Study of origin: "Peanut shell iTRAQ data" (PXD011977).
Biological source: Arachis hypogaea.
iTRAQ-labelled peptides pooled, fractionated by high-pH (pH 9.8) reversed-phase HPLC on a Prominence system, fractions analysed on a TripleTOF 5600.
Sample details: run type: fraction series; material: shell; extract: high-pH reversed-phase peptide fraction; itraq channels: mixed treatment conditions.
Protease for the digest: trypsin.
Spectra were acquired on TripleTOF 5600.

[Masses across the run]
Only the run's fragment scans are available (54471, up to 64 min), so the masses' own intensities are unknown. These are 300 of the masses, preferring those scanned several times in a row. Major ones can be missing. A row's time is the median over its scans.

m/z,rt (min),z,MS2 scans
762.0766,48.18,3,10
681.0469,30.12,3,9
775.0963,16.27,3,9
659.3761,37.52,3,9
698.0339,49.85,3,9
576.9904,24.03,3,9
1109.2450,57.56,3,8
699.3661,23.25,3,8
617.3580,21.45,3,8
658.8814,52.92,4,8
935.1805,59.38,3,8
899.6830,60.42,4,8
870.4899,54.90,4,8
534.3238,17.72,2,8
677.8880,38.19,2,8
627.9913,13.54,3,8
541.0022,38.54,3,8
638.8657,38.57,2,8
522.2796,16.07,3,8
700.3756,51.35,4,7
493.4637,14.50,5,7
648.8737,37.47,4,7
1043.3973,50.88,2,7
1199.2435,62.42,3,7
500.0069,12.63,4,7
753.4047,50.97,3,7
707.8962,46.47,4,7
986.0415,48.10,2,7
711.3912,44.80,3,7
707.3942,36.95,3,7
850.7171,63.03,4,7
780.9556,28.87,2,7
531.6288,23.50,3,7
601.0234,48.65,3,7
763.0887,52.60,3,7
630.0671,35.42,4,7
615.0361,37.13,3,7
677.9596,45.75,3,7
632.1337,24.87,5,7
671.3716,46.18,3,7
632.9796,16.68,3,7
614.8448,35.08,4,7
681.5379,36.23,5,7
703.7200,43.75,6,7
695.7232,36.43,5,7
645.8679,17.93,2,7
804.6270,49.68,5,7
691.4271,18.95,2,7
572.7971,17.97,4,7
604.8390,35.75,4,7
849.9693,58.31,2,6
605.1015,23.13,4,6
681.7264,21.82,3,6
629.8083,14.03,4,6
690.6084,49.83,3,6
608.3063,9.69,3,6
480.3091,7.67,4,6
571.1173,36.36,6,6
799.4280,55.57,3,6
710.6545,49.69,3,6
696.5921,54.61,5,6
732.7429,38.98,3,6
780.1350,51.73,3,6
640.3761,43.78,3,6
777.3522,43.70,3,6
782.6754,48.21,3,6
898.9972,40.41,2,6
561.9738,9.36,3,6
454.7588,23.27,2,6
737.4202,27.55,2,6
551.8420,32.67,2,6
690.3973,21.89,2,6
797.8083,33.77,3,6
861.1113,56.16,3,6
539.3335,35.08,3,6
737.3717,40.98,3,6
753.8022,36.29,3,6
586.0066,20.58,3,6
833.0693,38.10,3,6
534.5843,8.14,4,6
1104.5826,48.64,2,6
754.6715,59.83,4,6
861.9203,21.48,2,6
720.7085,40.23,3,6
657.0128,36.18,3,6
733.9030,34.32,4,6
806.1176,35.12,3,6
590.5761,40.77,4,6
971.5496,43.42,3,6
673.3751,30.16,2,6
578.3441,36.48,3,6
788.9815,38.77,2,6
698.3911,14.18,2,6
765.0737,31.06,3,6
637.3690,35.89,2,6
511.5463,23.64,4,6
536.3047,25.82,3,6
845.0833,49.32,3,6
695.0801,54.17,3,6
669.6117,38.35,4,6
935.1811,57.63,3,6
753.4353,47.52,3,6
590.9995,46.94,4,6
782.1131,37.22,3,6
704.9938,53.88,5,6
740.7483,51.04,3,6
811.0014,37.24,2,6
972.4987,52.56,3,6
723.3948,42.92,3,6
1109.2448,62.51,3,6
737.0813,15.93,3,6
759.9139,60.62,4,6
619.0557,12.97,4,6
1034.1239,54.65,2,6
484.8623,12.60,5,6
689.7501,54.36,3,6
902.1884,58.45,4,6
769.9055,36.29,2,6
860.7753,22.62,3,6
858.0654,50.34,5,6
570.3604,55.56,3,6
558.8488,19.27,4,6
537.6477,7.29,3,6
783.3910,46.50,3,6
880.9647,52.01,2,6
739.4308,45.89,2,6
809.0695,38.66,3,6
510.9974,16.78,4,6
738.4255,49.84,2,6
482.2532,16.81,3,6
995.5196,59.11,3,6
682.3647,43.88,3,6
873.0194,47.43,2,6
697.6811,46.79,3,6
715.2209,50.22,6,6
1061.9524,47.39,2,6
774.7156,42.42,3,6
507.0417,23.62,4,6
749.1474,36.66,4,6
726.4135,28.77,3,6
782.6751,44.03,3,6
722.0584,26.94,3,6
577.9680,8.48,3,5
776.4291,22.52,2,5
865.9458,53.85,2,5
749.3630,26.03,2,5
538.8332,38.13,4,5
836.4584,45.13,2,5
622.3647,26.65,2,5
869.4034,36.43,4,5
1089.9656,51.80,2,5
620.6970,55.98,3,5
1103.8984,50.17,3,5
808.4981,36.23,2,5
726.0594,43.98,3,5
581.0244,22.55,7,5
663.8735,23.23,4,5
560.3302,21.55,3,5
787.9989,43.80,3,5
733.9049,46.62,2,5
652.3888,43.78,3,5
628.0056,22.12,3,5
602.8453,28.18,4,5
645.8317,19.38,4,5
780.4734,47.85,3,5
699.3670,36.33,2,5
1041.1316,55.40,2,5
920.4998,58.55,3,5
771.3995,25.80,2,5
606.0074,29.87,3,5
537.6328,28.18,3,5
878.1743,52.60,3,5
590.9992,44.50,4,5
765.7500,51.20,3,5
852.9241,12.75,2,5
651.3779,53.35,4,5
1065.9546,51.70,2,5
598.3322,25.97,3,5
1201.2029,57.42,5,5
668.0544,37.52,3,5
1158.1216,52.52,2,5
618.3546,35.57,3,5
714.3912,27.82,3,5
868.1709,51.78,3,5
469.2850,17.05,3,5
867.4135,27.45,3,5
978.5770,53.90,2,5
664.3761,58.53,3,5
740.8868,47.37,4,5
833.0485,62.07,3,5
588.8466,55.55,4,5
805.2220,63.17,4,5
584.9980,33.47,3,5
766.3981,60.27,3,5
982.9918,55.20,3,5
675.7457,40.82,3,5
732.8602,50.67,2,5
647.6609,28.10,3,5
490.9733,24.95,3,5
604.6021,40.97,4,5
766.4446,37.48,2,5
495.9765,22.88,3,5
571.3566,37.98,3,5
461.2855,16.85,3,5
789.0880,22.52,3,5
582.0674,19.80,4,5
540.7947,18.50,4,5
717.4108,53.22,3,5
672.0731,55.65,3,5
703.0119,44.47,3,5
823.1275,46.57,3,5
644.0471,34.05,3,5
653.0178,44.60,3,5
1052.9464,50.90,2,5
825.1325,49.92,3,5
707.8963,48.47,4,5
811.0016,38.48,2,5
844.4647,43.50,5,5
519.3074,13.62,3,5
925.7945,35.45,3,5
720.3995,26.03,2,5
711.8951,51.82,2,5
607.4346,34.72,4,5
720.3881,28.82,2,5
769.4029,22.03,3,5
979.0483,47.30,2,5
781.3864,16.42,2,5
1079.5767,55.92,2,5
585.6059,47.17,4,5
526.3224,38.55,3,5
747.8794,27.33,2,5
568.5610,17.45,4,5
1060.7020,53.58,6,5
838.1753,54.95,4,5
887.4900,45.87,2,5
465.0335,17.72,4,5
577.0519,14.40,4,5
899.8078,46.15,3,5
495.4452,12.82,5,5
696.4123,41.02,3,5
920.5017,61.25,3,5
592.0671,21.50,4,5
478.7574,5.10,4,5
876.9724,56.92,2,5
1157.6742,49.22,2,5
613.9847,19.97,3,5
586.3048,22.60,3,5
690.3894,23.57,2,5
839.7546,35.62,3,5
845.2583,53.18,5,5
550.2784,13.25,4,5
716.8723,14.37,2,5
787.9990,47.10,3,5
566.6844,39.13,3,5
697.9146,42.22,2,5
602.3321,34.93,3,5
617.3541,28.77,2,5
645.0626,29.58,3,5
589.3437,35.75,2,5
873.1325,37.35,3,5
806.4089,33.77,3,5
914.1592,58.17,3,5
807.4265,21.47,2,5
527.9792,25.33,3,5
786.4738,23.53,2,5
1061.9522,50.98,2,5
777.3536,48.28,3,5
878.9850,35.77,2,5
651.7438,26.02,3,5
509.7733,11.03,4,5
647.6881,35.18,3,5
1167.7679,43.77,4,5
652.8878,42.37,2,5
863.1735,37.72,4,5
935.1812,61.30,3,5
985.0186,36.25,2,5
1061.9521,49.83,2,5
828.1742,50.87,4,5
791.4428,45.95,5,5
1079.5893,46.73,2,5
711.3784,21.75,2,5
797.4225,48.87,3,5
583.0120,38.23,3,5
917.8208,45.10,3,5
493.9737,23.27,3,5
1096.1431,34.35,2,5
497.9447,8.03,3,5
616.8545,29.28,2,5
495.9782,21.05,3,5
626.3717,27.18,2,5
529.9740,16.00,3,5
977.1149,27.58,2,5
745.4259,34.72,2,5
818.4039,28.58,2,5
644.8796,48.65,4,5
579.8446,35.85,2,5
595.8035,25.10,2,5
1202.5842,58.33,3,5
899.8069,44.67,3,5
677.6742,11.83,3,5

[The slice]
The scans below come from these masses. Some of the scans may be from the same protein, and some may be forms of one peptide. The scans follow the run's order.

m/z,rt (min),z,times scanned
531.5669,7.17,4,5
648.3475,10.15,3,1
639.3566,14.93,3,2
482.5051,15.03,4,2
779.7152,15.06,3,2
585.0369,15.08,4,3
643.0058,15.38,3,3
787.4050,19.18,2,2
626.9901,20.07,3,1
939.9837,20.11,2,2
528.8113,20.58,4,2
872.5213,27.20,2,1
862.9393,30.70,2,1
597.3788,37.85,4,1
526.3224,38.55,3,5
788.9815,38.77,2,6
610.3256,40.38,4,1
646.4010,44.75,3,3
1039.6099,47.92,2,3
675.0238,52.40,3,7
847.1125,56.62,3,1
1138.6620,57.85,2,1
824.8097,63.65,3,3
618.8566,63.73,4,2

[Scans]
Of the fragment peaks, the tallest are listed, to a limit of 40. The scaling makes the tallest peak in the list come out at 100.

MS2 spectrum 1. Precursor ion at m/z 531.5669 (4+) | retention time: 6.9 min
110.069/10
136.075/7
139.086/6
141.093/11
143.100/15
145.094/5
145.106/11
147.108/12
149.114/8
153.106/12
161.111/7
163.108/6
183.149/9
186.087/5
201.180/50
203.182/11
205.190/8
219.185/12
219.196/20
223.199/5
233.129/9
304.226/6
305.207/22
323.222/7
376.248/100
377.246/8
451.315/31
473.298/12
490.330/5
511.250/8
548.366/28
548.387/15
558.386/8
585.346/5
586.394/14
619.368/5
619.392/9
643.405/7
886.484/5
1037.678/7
Fragment ions: 186.09 [internal GQ]; 376.25 [b1+]; 451.32 [y1+]; 473.30 [b2+]; 511.25 [internal PLGQD]; 548.37 [y2+]; 558.39 [a3+]; 586.39 [b3+]; 619.37 [internal EGK[iTRAQ8plex]]; 619.39 [y6++]; 643.41 [b4+]; 886.48 [b6+]; 1037.68 [y4+]
Leading candidate: [iTRAQ8plex]-APLGQDAEGK[iTRAQ8plex]PK[iTRAQ8plex] 99%
Source protein: NADH-cytochrome b5 reductase (Ahy_B10g100658, A0A444WXE2)

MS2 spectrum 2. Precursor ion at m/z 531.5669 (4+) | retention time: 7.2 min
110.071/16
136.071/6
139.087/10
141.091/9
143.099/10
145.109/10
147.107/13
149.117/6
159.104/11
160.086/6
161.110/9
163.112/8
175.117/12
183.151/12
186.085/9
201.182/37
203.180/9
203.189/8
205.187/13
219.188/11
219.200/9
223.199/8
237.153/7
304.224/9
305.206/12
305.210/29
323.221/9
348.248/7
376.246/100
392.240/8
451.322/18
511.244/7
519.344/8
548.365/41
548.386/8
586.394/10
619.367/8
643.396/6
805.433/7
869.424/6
Same precursor as scan 1 and at about the same time. The peaks in common include scan 1's b1+, b3+, b4+, y1+ and y2+.
Fragment ions: 305.21 [intact tag]; 348.25 [a1+]; 376.25 [b1+]; 451.32 [y1+]; 511.24 [internal PLGQD]; 519.34 [y4++]; 548.37 [y2+]; 586.39 [b3+]; 619.37 [internal EGK[iTRAQ8plex]]; 643.40 [b4+]
Leading candidate: [iTRAQ8plex]-APLGQDAEGK[iTRAQ8plex]PK[iTRAQ8plex] 99%
Source protein: NADH-cytochrome b5 reductase (Ahy_B10g100658, A0A444WXE2)

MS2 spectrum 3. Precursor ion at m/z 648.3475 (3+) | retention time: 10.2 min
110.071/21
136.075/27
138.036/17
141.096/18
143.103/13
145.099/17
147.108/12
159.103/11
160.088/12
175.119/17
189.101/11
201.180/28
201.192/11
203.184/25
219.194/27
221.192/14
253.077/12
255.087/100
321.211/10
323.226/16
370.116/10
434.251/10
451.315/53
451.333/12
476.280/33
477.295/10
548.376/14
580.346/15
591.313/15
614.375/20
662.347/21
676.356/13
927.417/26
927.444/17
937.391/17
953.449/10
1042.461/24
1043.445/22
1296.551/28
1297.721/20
Fragment ions: 136.08 [imm Y]; 434.25 [b1+]; 451.32 [y1+]; 477.30 [a2+]; 614.38 [y2+]
Leading candidate: [iTRAQ8plex]-EAGYTEQM[Oxidation]VYK[iTRAQ8plex] 90%
Source protein: NADH-cytochrome b5 reductase (Ahy_B10g100658, A0A444WXE2)

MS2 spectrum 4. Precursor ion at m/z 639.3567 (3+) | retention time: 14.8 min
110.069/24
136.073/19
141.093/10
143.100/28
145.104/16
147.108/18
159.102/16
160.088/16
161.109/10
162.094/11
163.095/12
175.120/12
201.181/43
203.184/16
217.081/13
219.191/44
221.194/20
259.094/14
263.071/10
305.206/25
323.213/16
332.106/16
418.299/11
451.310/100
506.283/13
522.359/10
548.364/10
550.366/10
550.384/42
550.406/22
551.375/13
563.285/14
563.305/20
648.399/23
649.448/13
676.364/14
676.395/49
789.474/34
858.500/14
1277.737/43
Fragment ions: 332.11 [internal SED]; 451.31 [y1+]; 506.28 [b3+]; 550.38 [y2+]; 563.31 [b4+]; 648.40 [a5+]; 649.45 [y3+]; 676.40 [b5+]; 789.47 [b6+]; 858.50 [b7-H2O+]
Leading candidate: [iTRAQ8plex]-GGSGLISEDM[Oxidation]VVK[iTRAQ8plex] 99%
Source protein: NADH-cytochrome b5 reductase (Ahy_B10g100658, A0A444WXE2)

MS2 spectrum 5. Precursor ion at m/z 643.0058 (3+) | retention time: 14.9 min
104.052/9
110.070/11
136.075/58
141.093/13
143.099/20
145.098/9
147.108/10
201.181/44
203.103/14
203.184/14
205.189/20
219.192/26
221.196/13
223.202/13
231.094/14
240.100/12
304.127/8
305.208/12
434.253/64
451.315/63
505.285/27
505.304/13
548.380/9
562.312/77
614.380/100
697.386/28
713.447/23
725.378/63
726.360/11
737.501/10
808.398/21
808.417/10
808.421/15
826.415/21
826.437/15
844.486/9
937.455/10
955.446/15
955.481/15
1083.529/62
Relative to scan 3, this peptide measures about 16.03 Da lighter. Shared peaks include that scan's b1+, y1+ and y2+.
Fragment ions: 104.05 [imm M]; 136.08 [imm Y]; 434.25 [b1+]; 451.32 [y1+]; 505.29 [b2+]; 562.31 [b3+]; 614.38 [y2+]; 713.45 [y3+]; 725.38 [b4+]; 808.42 [b5-H2O+]; 826.42 [b5+]; 844.49 [y4+]; 937.46 [b6-H2O+]; 955.48 [b6+]; 1083.53 [b7+]
Leading candidate: [iTRAQ8plex]-EAGYTEQMVYK[iTRAQ8plex] 99%
Source protein: NADH-cytochrome b5 reductase (Ahy_B10g100658, A0A444WXE2)

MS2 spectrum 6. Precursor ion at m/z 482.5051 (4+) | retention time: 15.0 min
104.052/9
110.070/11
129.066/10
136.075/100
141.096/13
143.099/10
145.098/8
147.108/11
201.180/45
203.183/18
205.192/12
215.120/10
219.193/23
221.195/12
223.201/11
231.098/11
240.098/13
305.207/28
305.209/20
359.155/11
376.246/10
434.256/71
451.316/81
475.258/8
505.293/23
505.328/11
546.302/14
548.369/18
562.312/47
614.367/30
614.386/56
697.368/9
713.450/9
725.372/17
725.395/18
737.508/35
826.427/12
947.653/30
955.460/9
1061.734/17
Same neutral mass as scan 5, in a different charge state and at about the same time. The peaks in common include scan 5's b2+, b3+, b4+, b5+, b6+, y1+, y2+ and y3+.
Fragment ions: 104.05 [imm M]; 129.07 [internal AG]; 136.08 [imm Y]; 231.10 [internal TE]; 359.16 [internal TEQ]; 434.26 [b1+]; 451.32 [y1+]; 505.29 [b2+]; 562.31 [b3+]; 614.39 [y2+]; 713.45 [y3+]; 725.37 [b4+]; 826.43 [b5+]; 955.46 [b6+]
Leading candidate: [iTRAQ8plex]-EAGYTEQMVYK[iTRAQ8plex] 99%
Source protein: NADH-cytochrome b5 reductase (Ahy_B10g100658, A0A444WXE2)

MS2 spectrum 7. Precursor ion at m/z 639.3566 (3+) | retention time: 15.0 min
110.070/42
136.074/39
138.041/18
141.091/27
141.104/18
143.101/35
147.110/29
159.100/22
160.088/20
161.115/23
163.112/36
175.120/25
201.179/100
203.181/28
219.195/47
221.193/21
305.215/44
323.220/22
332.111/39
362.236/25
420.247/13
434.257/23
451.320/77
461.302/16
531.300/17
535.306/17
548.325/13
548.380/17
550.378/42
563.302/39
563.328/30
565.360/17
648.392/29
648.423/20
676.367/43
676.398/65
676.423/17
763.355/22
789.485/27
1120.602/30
The same precursor as scan 4 and at about the same time. The peaks in common include that scan's b4+, b5+, b6+, y1+ and y2+.
Fragment ions: 305.22 [intact tag]; 332.11 [internal SED]; 362.24 [b1+]; 451.32 [y1+]; 550.38 [y2+]; 563.30 [b4+]; 676.40 [b5+]; 789.49 [b6+]; 1120.60 [b9+]
Leading candidate: [iTRAQ8plex]-GGSGLISEDM[Oxidation]VVK[iTRAQ8plex] 99%
Source protein: NADH-cytochrome b5 reductase (Ahy_B10g100658, A0A444WXE2)

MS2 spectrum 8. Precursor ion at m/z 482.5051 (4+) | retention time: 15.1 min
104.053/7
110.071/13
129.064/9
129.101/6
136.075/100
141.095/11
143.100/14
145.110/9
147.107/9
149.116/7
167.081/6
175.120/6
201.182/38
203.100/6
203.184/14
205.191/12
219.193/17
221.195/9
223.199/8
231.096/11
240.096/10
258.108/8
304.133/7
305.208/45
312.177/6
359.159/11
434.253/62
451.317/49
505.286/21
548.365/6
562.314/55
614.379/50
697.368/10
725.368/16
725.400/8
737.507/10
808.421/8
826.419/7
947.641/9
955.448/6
Same precursor as scan 6 and at about the same time. Shared peaks include that scan's b1+, b2+, b3+, b4+, b5+, b6+, y1+ and y2+.
Fragment ions: 104.05 [imm M]; 129.06 [internal AG]; 136.08 [imm Y]; 203.10 [internal TE-CO]; 231.10 [internal TE]; 240.10 [internal EQ-H2O]; 258.11 [internal EQ]; 434.25 [b1+]; 451.32 [y1+]; 505.29 [b2+]; 562.31 [b3+]; 614.38 [y2+]; 725.37 [b4+]; 808.42 [b5-H2O+]; 826.42 [b5+]; 955.45 [b6+]
Leading candidate: [iTRAQ8plex]-EAGYTEQMVYK[iTRAQ8plex] 99%
Source protein: NADH-cytochrome b5 reductase (Ahy_B10g100658, A0A444WXE2)

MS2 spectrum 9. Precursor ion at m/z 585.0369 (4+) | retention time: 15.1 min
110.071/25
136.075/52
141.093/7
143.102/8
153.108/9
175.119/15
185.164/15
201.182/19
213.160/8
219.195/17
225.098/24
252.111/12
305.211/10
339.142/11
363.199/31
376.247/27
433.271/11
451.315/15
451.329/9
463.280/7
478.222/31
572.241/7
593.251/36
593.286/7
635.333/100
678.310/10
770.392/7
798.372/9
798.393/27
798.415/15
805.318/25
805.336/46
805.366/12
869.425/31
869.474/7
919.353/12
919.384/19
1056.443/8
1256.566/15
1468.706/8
Fragment ions: 110.07 [imm H]; 136.08 [imm Y]; 175.12 [y1+]; 185.16 [internal IV-CO]; 213.16 [internal IV]; 225.10 [internal SH]; 252.11 [internal HN]; 305.21 [intact tag]; 339.14 [internal SHN]; 363.20 [y3+]; 376.25 [b1+]; 463.28 [b2+]; 478.22 [y4+]; 572.24 [y10++]; 593.25 [y5+]; 635.33 [b4+]; 678.31 [y12++]; 798.39 [b5+]; 805.34 [y7+]; 869.43 [b6+]; 919.38 [y8+]; 1056.44 [y9+]; 1256.57 [y11+]; 1468.71 [y13+]
Leading candidate: [iTRAQ8plex]-ASGDYAIVISHNPDN[Deamidated]DTSR 99%
Source protein: BHLH domain-containing protein (Ahy_A07g037327, A0A445CIG2)

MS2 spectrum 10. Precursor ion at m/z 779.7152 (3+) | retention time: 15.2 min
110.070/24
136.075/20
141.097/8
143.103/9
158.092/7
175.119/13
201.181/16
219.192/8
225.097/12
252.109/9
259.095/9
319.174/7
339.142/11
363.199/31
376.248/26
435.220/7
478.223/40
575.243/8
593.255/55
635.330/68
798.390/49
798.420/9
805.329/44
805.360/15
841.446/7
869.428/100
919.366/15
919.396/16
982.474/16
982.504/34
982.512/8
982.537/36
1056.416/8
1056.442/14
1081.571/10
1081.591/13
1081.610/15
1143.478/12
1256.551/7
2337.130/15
The same neutral mass as scan 9, at another charge and at about the same time. Shared peaks include that scan's y1+, y3+, y4+, y5+, y7+, y8+, y9+ and y11+.
Fragment ions: 110.07 [imm H]; 136.08 [imm Y]; 158.09 [y1-NH3+]; 175.12 [y1+]; 225.10 [internal SH]; 252.11 [internal HN]; 339.14 [internal SHN]; 363.20 [y3+]; 376.25 [b1+]; 478.22 [y4+]; 575.24 [y5-H2O+]; 593.26 [y5+]; 635.33 [b4+]; 798.39 [b5+]; 805.33 [y7+]; 869.43 [b6+]; 919.37 [y8+]; 982.51 [b7+]; 1056.44 [y9+]; 1081.59 [b8+]; 1143.48 [y10+]; 1256.55 [y11+]; 2337.13 [prec+]
Leading candidate: [iTRAQ8plex]-ASGDYAIVISHNPDN[Deamidated]DTSR 99%
Source protein: BHLH domain-containing protein (Ahy_A07g037327, A0A445CIG2)

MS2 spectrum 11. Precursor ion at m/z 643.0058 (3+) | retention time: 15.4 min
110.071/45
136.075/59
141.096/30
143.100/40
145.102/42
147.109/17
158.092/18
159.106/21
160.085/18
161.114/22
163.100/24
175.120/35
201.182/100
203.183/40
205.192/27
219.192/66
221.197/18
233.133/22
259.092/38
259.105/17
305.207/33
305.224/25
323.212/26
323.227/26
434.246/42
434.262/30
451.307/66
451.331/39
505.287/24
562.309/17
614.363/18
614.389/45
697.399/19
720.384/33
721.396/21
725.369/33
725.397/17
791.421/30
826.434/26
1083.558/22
The same precursor as scan 5 and at about the same time. Shared peaks include that scan's b1+, b2+, b3+, b4+, b5+ and y2+.
Fragment ions: 136.08 [imm Y]; 434.26 [b1+]; 505.29 [b2+]; 562.31 [b3+]; 614.39 [y2+]; 725.37 [b4+]; 826.43 [b5+]
Leading candidate: [iTRAQ8plex]-EAGYTEQMVYK[iTRAQ8plex] 98%
Source protein: NADH-cytochrome b5 reductase (Ahy_B10g100658, A0A444WXE2)

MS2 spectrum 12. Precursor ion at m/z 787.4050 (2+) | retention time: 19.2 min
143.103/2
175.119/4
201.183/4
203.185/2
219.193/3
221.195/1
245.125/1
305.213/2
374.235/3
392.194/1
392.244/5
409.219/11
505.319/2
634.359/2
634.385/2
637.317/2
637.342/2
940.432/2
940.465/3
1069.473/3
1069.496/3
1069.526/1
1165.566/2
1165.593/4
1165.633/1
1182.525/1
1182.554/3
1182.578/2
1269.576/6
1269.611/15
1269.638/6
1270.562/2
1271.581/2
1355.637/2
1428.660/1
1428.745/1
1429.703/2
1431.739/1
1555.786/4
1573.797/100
Fragment ions: 175.12 [y1+]; 245.13 [y2-NH3+]; 305.21 [intact tag]; 392.19 [y3-NH3+]; 392.24 [b1+]; 409.22 [y3+]; 505.32 [b2+]; 637.34 [y5+]; 940.43 [y8+]; 1069.47 [y9+]; 1165.59 [b8+]; 1182.55 [y10+]; 1573.80 [prec+]
Leading candidate: [iTRAQ8plex]-SIESSELDFSR 99%
Source protein: a variant or close relative of 5-amino-6-(5-phosphoribosylamino)uracil reductase (Ahy_A04g018028, A0A445DCR2)

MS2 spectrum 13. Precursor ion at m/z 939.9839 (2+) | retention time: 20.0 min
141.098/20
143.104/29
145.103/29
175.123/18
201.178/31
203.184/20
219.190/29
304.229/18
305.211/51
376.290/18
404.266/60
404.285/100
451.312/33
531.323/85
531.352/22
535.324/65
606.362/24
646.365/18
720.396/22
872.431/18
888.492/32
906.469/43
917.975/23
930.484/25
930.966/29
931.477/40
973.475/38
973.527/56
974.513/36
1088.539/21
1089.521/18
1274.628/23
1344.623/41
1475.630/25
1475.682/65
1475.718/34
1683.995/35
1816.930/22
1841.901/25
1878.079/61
Fragment ions: 305.21 [intact tag]; 376.29 [a1+]; 404.29 [b1+]; 531.32 [y5+]; 535.32 [b2+]; 606.36 [b3+]; 720.40 [b4+]; 872.43 [y8+]; 906.47 [b6+]; 930.97 [prec-H2O++]; 931.48 [prec-NH3++]; 1088.54 [y10+]; 1344.62 [y13+]; 1475.68 [y14+]
Leading candidate: [iTRAQ8plex]-VMANADTPEDALTAR 99%
Source protein: pyruvate, phosphate dikinase (Ahy_B01g055796, A0A445AX59)

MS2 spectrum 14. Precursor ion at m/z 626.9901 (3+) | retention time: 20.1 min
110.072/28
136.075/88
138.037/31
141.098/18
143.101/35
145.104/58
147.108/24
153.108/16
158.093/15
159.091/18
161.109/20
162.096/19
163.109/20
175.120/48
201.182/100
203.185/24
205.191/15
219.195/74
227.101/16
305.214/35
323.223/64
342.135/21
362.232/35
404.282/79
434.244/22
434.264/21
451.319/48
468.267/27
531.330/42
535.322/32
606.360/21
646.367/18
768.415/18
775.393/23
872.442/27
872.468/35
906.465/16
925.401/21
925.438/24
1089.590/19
The same neutral mass as scan 13, in a different charge state and at about the same time. Shared peaks include that scan's b1+, b2+, b3+, b6+, y5+ and y8+.
Fragment ions: 158.09 [y1-NH3+]; 175.12 [y1+]; 305.21 [intact tag]; 404.28 [b1+]; 531.33 [y5+]; 535.32 [b2+]; 606.36 [b3+]; 775.39 [y7+]; 872.44 [y8+]; 906.47 [b6+]
Leading candidate: [iTRAQ8plex]-VMANADTPEDALTAR 99%
Source protein: pyruvate, phosphate dikinase (Ahy_B01g055796, A0A445AX59)

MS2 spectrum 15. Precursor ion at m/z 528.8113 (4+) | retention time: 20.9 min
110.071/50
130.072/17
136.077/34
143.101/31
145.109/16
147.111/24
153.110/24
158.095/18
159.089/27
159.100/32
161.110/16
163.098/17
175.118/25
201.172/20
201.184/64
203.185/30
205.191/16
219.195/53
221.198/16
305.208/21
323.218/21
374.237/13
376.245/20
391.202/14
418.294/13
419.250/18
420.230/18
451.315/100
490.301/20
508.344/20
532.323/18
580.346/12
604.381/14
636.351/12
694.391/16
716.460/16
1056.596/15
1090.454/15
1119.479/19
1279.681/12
Fragment ions: none made
Leading candidate: no confident match

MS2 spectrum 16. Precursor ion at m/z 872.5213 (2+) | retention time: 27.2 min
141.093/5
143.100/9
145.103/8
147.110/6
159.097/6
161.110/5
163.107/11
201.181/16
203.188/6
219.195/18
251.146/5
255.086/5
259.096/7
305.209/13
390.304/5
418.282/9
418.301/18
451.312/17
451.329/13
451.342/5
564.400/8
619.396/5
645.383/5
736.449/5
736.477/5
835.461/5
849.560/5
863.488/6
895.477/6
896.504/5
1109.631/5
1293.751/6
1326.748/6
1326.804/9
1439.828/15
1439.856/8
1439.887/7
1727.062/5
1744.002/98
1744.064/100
Fragment ions: 305.21 [intact tag]; 390.30 [a1+]; 418.30 [b1+]; 451.31 [y1+]; 564.40 [y2+]; 645.38 [b4-H2O+]; 736.48 [y4+]; 849.56 [y5+]; 895.48 [b6+]; 1109.63 [b8+]; 1293.75 [b10+]; 1326.75 [y10+]
Leading candidate: [iTRAQ8plex]-IGSTTMLTAIK[iTRAQ8plex] 99%
Source protein: Ribosomal RNA-processing protein 43 (Ahy_A06g026779, A0A445CLN9)

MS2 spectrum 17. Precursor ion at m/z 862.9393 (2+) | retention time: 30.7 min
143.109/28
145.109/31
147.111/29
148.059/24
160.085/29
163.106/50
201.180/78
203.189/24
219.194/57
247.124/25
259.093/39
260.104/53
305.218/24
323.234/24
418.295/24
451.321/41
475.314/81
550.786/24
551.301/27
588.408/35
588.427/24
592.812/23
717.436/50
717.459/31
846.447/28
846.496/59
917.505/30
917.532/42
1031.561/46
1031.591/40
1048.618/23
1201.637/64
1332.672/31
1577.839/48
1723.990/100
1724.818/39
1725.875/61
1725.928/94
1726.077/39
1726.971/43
Fragment ions: 148.06 [y1+]; 247.12 [y2+]; 475.31 [b2+]; 588.41 [b3+]; 717.44 [b4+]; 846.50 [b5+]; 917.53 [b6+]; 1031.56 [b7+]; 1201.64 [b9-H2O+]; 1332.67 [b10-H2O+]; 1577.84 [b12+]
Leading candidate: [iTRAQ8plex]-GILEEANSTMQVE 98%
Source protein: Ribosomal RNA-processing protein 43 (Ahy_A06g026779, A0A445CLN9)

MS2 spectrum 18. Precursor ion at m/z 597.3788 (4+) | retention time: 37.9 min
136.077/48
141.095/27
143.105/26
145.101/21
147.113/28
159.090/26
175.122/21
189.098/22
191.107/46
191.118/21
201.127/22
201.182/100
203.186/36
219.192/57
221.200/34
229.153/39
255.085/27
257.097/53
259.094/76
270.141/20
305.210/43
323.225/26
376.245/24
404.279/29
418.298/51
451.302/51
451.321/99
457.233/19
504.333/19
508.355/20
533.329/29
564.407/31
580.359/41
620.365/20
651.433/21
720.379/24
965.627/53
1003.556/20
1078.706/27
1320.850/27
Fragment ions: 418.30 [b1+]; 451.32 [y1+]; 564.41 [y2+]; 651.43 [y3+]; 965.63 [b3+]; 1078.71 [b4+]; 1320.85 [b6+]
Leading candidate: [iTRAQ8plex]-LK[iTRAQ8plex]DILEISNTSLK[iTRAQ8plex] 99%
Source protein: Phosphotransferase (Ahy_A03g014503, A0A445DXW4)

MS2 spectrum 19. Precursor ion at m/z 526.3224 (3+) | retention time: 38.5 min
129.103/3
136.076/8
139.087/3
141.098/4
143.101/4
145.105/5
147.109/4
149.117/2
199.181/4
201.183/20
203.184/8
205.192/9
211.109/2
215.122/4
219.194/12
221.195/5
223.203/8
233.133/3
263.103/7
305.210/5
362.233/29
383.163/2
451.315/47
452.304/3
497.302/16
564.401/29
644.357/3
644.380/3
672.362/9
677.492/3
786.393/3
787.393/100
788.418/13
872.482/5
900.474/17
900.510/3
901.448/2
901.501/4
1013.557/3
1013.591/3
Fragment ions: 136.08 [imm Y]; 263.10 [internal FD]; 305.21 [intact tag]; 362.23 [b1+]; 451.32 [y1+]; 497.30 [a2+]; 564.40 [y2+]; 672.36 [b3+]; 677.49 [y3+]; 787.39 [b4+]; 872.48 [a5+]; 900.47 [b5+]; 1013.56 [b6+]
Leading candidate: [iTRAQ8plex]-GYFDLLIK[iTRAQ8plex] 99%
Source protein: NADH-cytochrome b5 reductase (Ahy_B10g100658, A0A444WXE2)

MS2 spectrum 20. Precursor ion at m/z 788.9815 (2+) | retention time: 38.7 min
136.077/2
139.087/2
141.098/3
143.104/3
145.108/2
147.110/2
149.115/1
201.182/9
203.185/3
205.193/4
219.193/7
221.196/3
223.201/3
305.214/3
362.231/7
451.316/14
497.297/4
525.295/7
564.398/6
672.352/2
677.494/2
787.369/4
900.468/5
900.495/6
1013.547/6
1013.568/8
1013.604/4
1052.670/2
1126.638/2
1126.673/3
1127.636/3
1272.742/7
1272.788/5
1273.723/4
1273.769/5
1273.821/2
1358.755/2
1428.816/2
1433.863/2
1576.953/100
Same neutral mass as scan 19, at another charge and at about the same time. Shared peaks include scan 19's b1+, b3+, b5+, b6+, y1+, y2+ and y3+.
Fragment ions: 136.08 [imm Y]; 362.23 [b1+]; 451.32 [y1+]; 497.30 [a2+]; 525.30 [b2+]; 564.40 [y2+]; 672.35 [b3+]; 677.49 [y3+]; 900.47 [b5+]; 1013.57 [b6+]; 1052.67 [y6+]; 1126.64 [b7+]; 1576.95 [prec+]
Leading candidate: [iTRAQ8plex]-GYFDLLIK[iTRAQ8plex] 99%
Source protein: NADH-cytochrome b5 reductase (Ahy_B10g100658, A0A444WXE2)

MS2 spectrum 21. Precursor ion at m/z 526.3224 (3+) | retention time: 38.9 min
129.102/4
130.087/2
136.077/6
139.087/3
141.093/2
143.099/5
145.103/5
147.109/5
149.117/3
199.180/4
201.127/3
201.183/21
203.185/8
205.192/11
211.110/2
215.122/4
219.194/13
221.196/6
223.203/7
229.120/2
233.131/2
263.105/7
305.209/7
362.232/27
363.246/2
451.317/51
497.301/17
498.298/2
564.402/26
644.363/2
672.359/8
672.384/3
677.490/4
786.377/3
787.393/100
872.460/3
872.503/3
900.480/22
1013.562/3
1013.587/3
Same precursor as scan 19 and at about the same time. Recurring here: that scan's b1+, b3+, b4+, b5+, b6+, y1+, y2+ and y3+.
Fragment ions: 136.08 [imm Y]; 229.12 [internal DL]; 263.11 [internal FD]; 362.23 [b1+]; 451.32 [y1+]; 497.30 [a2+]; 564.40 [y2+]; 644.36 [a3+]; 672.36 [b3+]; 677.49 [y3+]; 787.39 [b4+]; 900.48 [b5+]; 1013.56 [b6+]
Leading candidate: [iTRAQ8plex]-GYFDLLIK[iTRAQ8plex] 99%
Source protein: NADH-cytochrome b5 reductase (Ahy_B10g100658, A0A444WXE2)

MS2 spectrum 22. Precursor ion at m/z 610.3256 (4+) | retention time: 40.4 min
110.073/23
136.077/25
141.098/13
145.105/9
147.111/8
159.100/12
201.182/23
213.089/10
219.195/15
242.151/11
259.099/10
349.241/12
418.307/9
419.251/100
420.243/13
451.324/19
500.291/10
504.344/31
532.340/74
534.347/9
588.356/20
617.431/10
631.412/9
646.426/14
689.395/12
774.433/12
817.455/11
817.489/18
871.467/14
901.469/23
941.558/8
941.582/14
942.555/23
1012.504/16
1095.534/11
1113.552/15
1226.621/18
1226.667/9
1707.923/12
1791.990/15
Fragment ions: 136.08 [imm Y]; 588.36 [y6+]; 774.43 [y7+]; 871.47 [y8+]; 1012.50 [b6+]; 1095.53 [b7-H2O+]; 1113.55 [b7+]; 1226.62 [b8+]
Leading candidate: [iTRAQ8plex]-RESYGDTLIIDPWGTVVGR 90%
Source protein: CN hydrolase domain-containing protein (Ahy_B09g099521, A0A444XU14)

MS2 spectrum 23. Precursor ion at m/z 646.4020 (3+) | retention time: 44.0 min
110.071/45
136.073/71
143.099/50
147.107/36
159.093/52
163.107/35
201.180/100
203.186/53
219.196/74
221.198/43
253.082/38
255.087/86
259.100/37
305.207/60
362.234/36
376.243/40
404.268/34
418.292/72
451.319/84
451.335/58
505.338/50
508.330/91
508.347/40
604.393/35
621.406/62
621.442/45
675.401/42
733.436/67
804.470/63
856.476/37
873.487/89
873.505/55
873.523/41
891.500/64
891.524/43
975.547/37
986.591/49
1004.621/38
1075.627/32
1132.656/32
Fragment ions: 418.29 [b1+]; 451.32 [y1+]; 505.34 [b2+]; 508.35 [y2+]; 604.39 [b3+]; 733.44 [b4+]; 804.47 [b5+]; 873.51 [b6-H2O+]; 891.50 [b6+]; 986.59 [b7-H2O+]; 1075.63 [b8+]; 1132.66 [b9+]
Leading candidate: [iTRAQ8plex]-ISVEASLAGAIIGK[iTRAQ8plex] 99%
Source protein: C3H1-type domain-containing protein (Ahy_A06g026645, A0A445CL62)

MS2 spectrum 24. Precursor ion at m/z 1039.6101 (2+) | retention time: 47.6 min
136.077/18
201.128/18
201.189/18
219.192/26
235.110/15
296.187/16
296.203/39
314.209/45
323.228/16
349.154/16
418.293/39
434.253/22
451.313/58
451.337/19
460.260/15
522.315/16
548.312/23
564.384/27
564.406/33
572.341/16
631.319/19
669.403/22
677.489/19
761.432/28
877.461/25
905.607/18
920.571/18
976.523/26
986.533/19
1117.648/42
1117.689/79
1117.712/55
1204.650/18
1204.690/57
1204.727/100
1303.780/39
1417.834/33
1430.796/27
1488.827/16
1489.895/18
Fragment ions: 136.08 [imm Y]; 201.13 [b2+]; 296.20 [b3-H2O+]; 314.21 [b3+]; 349.15 [internal YAN]; 451.31 [y1+]; 564.41 [y2+]; 572.34 [b5-H2O+]; 677.49 [y3+]; 905.61 [y5+]; 1117.69 [y7+]; 1204.73 [y8+]; 1303.78 [y9+]; 1417.83 [y10+]
Leading candidate: ISLLYANVSPDDILLK[iTRAQ8plex] 99%
Source protein: NADH-cytochrome b5 reductase (Ahy_B10g100658, A0A444WXE2)

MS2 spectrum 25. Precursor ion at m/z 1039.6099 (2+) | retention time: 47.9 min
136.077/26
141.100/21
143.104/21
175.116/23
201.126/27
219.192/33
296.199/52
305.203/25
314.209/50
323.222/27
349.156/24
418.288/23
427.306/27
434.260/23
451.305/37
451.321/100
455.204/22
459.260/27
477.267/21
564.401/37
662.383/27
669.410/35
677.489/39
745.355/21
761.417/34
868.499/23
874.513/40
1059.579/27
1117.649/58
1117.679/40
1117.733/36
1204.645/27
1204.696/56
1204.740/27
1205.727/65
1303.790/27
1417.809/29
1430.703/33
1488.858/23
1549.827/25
The same precursor as scan 24 and at about the same time. Recurring here: scan 24's b2+, b3+, y1+, y2+, y3+, y7+, y9+ and y10+.
Fragment ions: 136.08 [imm Y]; 201.13 [b2+]; 296.20 [b3-H2O+]; 314.21 [b3+]; 451.32 [y1+]; 564.40 [y2+]; 677.49 [y3+]; 874.51 [b8+]; 1117.68 [y7+]; 1204.70 [y8+]; 1303.79 [y9+]; 1417.81 [y10+]; 1488.86 [y11+]
Leading candidate: ISLLYANVSPDDILLK[iTRAQ8plex] 98%
Source protein: NADH-cytochrome b5 reductase (Ahy_B10g100658, A0A444WXE2)

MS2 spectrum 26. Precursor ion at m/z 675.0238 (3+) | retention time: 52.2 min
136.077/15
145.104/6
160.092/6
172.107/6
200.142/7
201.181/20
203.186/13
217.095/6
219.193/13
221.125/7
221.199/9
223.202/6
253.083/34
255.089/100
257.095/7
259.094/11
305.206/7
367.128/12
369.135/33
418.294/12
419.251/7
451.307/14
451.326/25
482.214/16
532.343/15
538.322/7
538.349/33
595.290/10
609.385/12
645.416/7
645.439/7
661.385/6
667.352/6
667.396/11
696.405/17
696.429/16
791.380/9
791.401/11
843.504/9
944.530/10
Fragment ions: 418.29 [b1+]; 661.39 [b4+]; 791.38 [y7+]
Leading candidate: [iTRAQ8plex]-LAGDLEESITGLEESR 60% or something unlisted 40%
Source protein: E3 ubiquitin protein ligase (Ahy_B07g088219, A0A444YDZ2), if the peptide is right

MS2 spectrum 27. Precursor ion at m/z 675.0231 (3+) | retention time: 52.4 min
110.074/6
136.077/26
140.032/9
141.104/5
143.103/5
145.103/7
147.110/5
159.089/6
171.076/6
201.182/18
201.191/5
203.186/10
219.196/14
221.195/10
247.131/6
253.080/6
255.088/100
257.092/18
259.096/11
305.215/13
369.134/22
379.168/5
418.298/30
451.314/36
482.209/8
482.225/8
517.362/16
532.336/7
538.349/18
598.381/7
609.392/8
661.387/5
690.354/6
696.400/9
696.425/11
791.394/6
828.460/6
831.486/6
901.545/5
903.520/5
Fragment ions: 305.22 [intact tag]; 418.30 [b1+]; 661.39 [b4+]; 690.35 [y6+]; 791.39 [y7+]; 903.52 [b6+]
Leading candidate: [iTRAQ8plex]-LAGDLEESITGLEESR 90%
Source protein: E3 ubiquitin protein ligase (Ahy_B07g088219, A0A444YDZ2)

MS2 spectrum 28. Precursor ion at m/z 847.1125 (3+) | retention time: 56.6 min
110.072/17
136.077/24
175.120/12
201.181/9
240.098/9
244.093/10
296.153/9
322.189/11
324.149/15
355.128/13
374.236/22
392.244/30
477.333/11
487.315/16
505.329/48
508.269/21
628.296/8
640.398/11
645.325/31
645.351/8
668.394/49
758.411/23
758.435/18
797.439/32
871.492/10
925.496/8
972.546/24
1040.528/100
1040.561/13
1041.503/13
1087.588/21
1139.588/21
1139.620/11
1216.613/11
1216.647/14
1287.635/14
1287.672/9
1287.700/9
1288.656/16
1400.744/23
Fragment ions: 110.07 [imm H]; 136.08 [imm Y]; 175.12 [y1+]; 244.09 [internal QD]; 296.15 [internal HW-CO]; 322.19 [y2+]; 324.15 [internal HW]; 392.24 [b1+]; 477.33 [a2+]; 487.32 [b2-H2O+]; 505.33 [b2+]; 508.27 [y3+]; 628.30 [y4-NH3+]; 640.40 [a3+]; 645.33 [y4+]; 668.39 [b3+]; 758.41 [y5+]; 797.44 [b4+]; 871.49 [y6+]; 925.50 [b5+]; 972.55 [y7+]; 1040.53 [b6+]; 1087.59 [y8+]; 1139.59 [b7+]; 1216.61 [y9+]; 1287.64 [y10+]; 1400.74 [y11+]
Leading candidate: [iTRAQ8plex]-SLYEQDVLAEDTILHWFR 99%
Source protein: 5-amino-6-(5-phosphoribosylamino)uracil reductase (Ahy_A04g018028, A0A445DCR2)

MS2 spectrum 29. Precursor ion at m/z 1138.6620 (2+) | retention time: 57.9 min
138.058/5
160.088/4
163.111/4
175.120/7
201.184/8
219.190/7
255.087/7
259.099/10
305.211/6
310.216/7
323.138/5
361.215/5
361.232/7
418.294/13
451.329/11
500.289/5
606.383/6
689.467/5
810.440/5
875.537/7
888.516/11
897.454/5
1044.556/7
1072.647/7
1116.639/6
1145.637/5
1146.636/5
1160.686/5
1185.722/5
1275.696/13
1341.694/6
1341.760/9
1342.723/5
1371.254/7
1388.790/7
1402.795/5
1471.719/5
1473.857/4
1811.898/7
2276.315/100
Fragment ions: 175.12 [y1+]; 305.21 [intact tag]; 361.22 [y3+]; 418.29 [b1+]; 606.38 [b3+]; 875.54 [b6+]; 888.52 [y8+]; 1116.64 [y10+]; 1160.69 [b9+]; 1388.79 [b11+]; 2276.32 [prec+]
Leading candidate: [iTRAQ8plex]-LSTGIVVADIDLSLVDSVR 90%
Source protein: CN hydrolase domain-containing protein (Ahy_B09g099521, A0A444XU14)

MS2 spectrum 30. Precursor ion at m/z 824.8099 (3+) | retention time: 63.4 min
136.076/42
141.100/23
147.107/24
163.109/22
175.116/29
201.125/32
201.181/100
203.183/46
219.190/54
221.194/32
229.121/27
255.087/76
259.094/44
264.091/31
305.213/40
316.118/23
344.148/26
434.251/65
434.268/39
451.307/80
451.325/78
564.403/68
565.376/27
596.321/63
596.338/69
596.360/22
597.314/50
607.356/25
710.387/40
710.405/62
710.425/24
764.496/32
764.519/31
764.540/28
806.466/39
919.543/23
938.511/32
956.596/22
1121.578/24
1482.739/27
Fragment ions: 136.08 [imm Y]; 305.21 [intact tag]; 344.15 [internal LDD]; 434.25 [b1+]; 451.33 [y1+]; 564.40 [y2+]; 597.31 [b2+]; 710.41 [b3+]; 764.52 [y4+]; 938.51 [b5+]; 1121.58 [b7-H2O+]; 1482.74 [b10+]
Leading candidate: [iTRAQ8plex]-EYLIDNSLDDLISILK[iTRAQ8plex] 99%
Source protein: 5-amino-6-(5-phosphoribosylamino)uracil reductase (Ahy_A04g018028, A0A445DCR2)

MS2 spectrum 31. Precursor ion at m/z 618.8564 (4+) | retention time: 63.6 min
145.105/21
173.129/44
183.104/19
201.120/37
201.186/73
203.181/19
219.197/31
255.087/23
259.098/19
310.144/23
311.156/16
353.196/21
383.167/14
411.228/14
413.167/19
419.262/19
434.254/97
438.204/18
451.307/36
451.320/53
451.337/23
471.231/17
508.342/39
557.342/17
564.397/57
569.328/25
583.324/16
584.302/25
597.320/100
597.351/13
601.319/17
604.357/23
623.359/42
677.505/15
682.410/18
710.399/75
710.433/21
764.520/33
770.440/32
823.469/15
Same neutral mass as scan 30, at another charge and at about the same time. Recurring here: that scan's b1+, b2+, b3+, y1+, y2+ and y4+.
Fragment ions: 434.25 [b1+]; 451.32 [y1+]; 564.40 [y2+]; 569.33 [a2+]; 597.32 [b2+]; 682.41 [a3+]; 710.40 [b3+]; 764.52 [y4+]
Leading candidate: [iTRAQ8plex]-EYLIDNSLDDLISILK[iTRAQ8plex] 90%
Source protein: 5-amino-6-(5-phosphoribosylamino)uracil reductase (Ahy_A04g018028, A0A445DCR2)

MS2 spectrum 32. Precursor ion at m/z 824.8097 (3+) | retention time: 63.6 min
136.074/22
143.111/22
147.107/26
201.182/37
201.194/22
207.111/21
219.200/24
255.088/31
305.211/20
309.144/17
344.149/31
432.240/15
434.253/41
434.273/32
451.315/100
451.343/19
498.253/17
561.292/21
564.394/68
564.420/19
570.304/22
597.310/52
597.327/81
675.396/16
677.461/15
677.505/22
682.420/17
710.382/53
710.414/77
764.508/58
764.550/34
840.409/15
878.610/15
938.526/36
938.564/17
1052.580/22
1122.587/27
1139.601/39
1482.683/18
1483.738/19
The same precursor as scan 30 and at about the same time. Shared peaks include scan 30's b1+, b2+, b3+, b5+, y1+, y2+ and y4+.
Fragment ions: 136.07 [imm Y]; 344.15 [internal LDD]; 434.25 [b1+]; 451.32 [y1+]; 564.39 [y2+]; 597.33 [b2+]; 677.51 [y3+]; 682.42 [a3+]; 710.41 [b3+]; 764.51 [y4+]; 938.53 [b5+]; 938.56 [y14++]; 1052.58 [b6+]; 1122.59 [b7-NH3+]; 1139.60 [b7+]
Leading candidate: [iTRAQ8plex]-EYLIDNSLDDLISILK[iTRAQ8plex] 99%
Source protein: 5-amino-6-(5-phosphoribosylamino)uracil reductase (Ahy_A04g018028, A0A445DCR2)

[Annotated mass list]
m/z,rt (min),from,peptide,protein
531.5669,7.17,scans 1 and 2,[iTRAQ8plex]-APLGQDAEGK[iTRAQ8plex]PK[iTRAQ8plex],NADH-cytochrome b5 reductase (A0A444WXE2)
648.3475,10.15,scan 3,[iTRAQ8plex]-EAGYTEQM[Oxidation]VYK[iTRAQ8plex],NADH-cytochrome b5 reductase (A0A444WXE2)
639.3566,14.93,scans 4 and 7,[iTRAQ8plex]-GGSGLISEDM[Oxidation]VVK[iTRAQ8plex],NADH-cytochrome b5 reductase (A0A444WXE2)
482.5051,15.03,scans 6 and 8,[iTRAQ8plex]-EAGYTEQMVYK[iTRAQ8plex],NADH-cytochrome b5 reductase (A0A444WXE2)
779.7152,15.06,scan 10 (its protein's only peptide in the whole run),[iTRAQ8plex]-ASGDYAIVISHNPDN[Deamidated]DTSR,BHLH domain-containing protein (A0A445CIG2) (rests on one peptide)
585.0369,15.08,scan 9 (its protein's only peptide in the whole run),[iTRAQ8plex]-ASGDYAIVISHNPDN[Deamidated]DTSR,BHLH domain-containing protein (A0A445CIG2) (rests on one peptide)
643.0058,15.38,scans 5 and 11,[iTRAQ8plex]-EAGYTEQMVYK[iTRAQ8plex],NADH-cytochrome b5 reductase (A0A444WXE2)
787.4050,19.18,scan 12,[iTRAQ8plex]-SIESSELDFSR,a variant or close relative of 5-amino-6-(5-phosphoribosylamino)uracil reductase (A0A445DCR2)
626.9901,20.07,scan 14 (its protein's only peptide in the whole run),[iTRAQ8plex]-VMANADTPEDALTAR,"pyruvate, phosphate dikinase (A0A445AX59) (rests on one peptide)"
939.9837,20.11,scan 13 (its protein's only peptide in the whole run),[iTRAQ8plex]-VMANADTPEDALTAR,"pyruvate, phosphate dikinase (A0A445AX59) (rests on one peptide)"
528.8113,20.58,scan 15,unassigned,-
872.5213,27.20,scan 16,[iTRAQ8plex]-IGSTTMLTAIK[iTRAQ8plex],Ribosomal RNA-processing protein 43 (A0A445CLN9)
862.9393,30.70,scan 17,[iTRAQ8plex]-GILEEANSTMQVE,Ribosomal RNA-processing protein 43 (A0A445CLN9)
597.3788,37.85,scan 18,[iTRAQ8plex]-LK[iTRAQ8plex]DILEISNTSLK[iTRAQ8plex],Phosphotransferase (A0A445DXW4)
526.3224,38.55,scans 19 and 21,[iTRAQ8plex]-GYFDLLIK[iTRAQ8plex],NADH-cytochrome b5 reductase (A0A444WXE2)
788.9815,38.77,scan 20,[iTRAQ8plex]-GYFDLLIK[iTRAQ8plex],NADH-cytochrome b5 reductase (A0A444WXE2)
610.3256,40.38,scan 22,[iTRAQ8plex]-RESYGDTLIIDPWGTVVGR,CN hydrolase domain-containing protein (A0A444XU14)
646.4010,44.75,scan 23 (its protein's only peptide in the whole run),[iTRAQ8plex]-ISVEASLAGAIIGK[iTRAQ8plex],C3H1-type domain-containing protein (A0A445CL62) (rests on one peptide)
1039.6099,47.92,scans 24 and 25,ISLLYANVSPDDILLK[iTRAQ8plex],NADH-cytochrome b5 reductase (A0A444WXE2)
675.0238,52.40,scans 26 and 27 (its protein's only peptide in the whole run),[iTRAQ8plex]-LAGDLEESITGLEESR,E3 ubiquitin protein ligase (A0A444YDZ2) (rests on one peptide)
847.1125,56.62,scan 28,[iTRAQ8plex]-SLYEQDVLAEDTILHWFR,5-amino-6-(5-phosphoribosylamino)uracil reductase (A0A445DCR2)
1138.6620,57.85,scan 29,[iTRAQ8plex]-LSTGIVVADIDLSLVDSVR,CN hydrolase domain-containing protein (A0A444XU14)
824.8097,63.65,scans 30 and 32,[iTRAQ8plex]-EYLIDNSLDDLISILK[iTRAQ8plex],5-amino-6-(5-phosphoribosylamino)uracil reductase (A0A445DCR2)
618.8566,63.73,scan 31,[iTRAQ8plex]-EYLIDNSLDDLISILK[iTRAQ8plex],5-amino-6-(5-phosphoribosylamino)uracil reductase (A0A445DCR2)

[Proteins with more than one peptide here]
- Scans 1, 2, 3, 4, 5, 6, 7, 8, 11, 19, 20, 21, 24 and 25: 5 peptides of NADH-cytochrome b5 reductase (Ahy_B10g100658, A0A444WXE2). These scans cover residues 125-136, 152-159, 227-242, 270-282 and 324-334 of its 335 residues.
- Scans 12, 28, 30, 31 and 32: 3 peptides of 5-amino-6-(5-phosphoribosylamino)uracil reductase (Ahy_A04g018028, A0A445DCR2) or of its close relatives.
- Scans 16 and 17: 2 peptides of Ribosomal RNA-processing protein 43 (Ahy_A06g026779, A0A445CLN9). These scans cover residues 67-77 and 290-302 of its 302 residues.
- Scans 22 and 29: 2 peptides of CN hydrolase domain-containing protein (Ahy_B09g099521, A0A444XU14). These scans cover residues 247-265 and 270-288 of its 308 residues.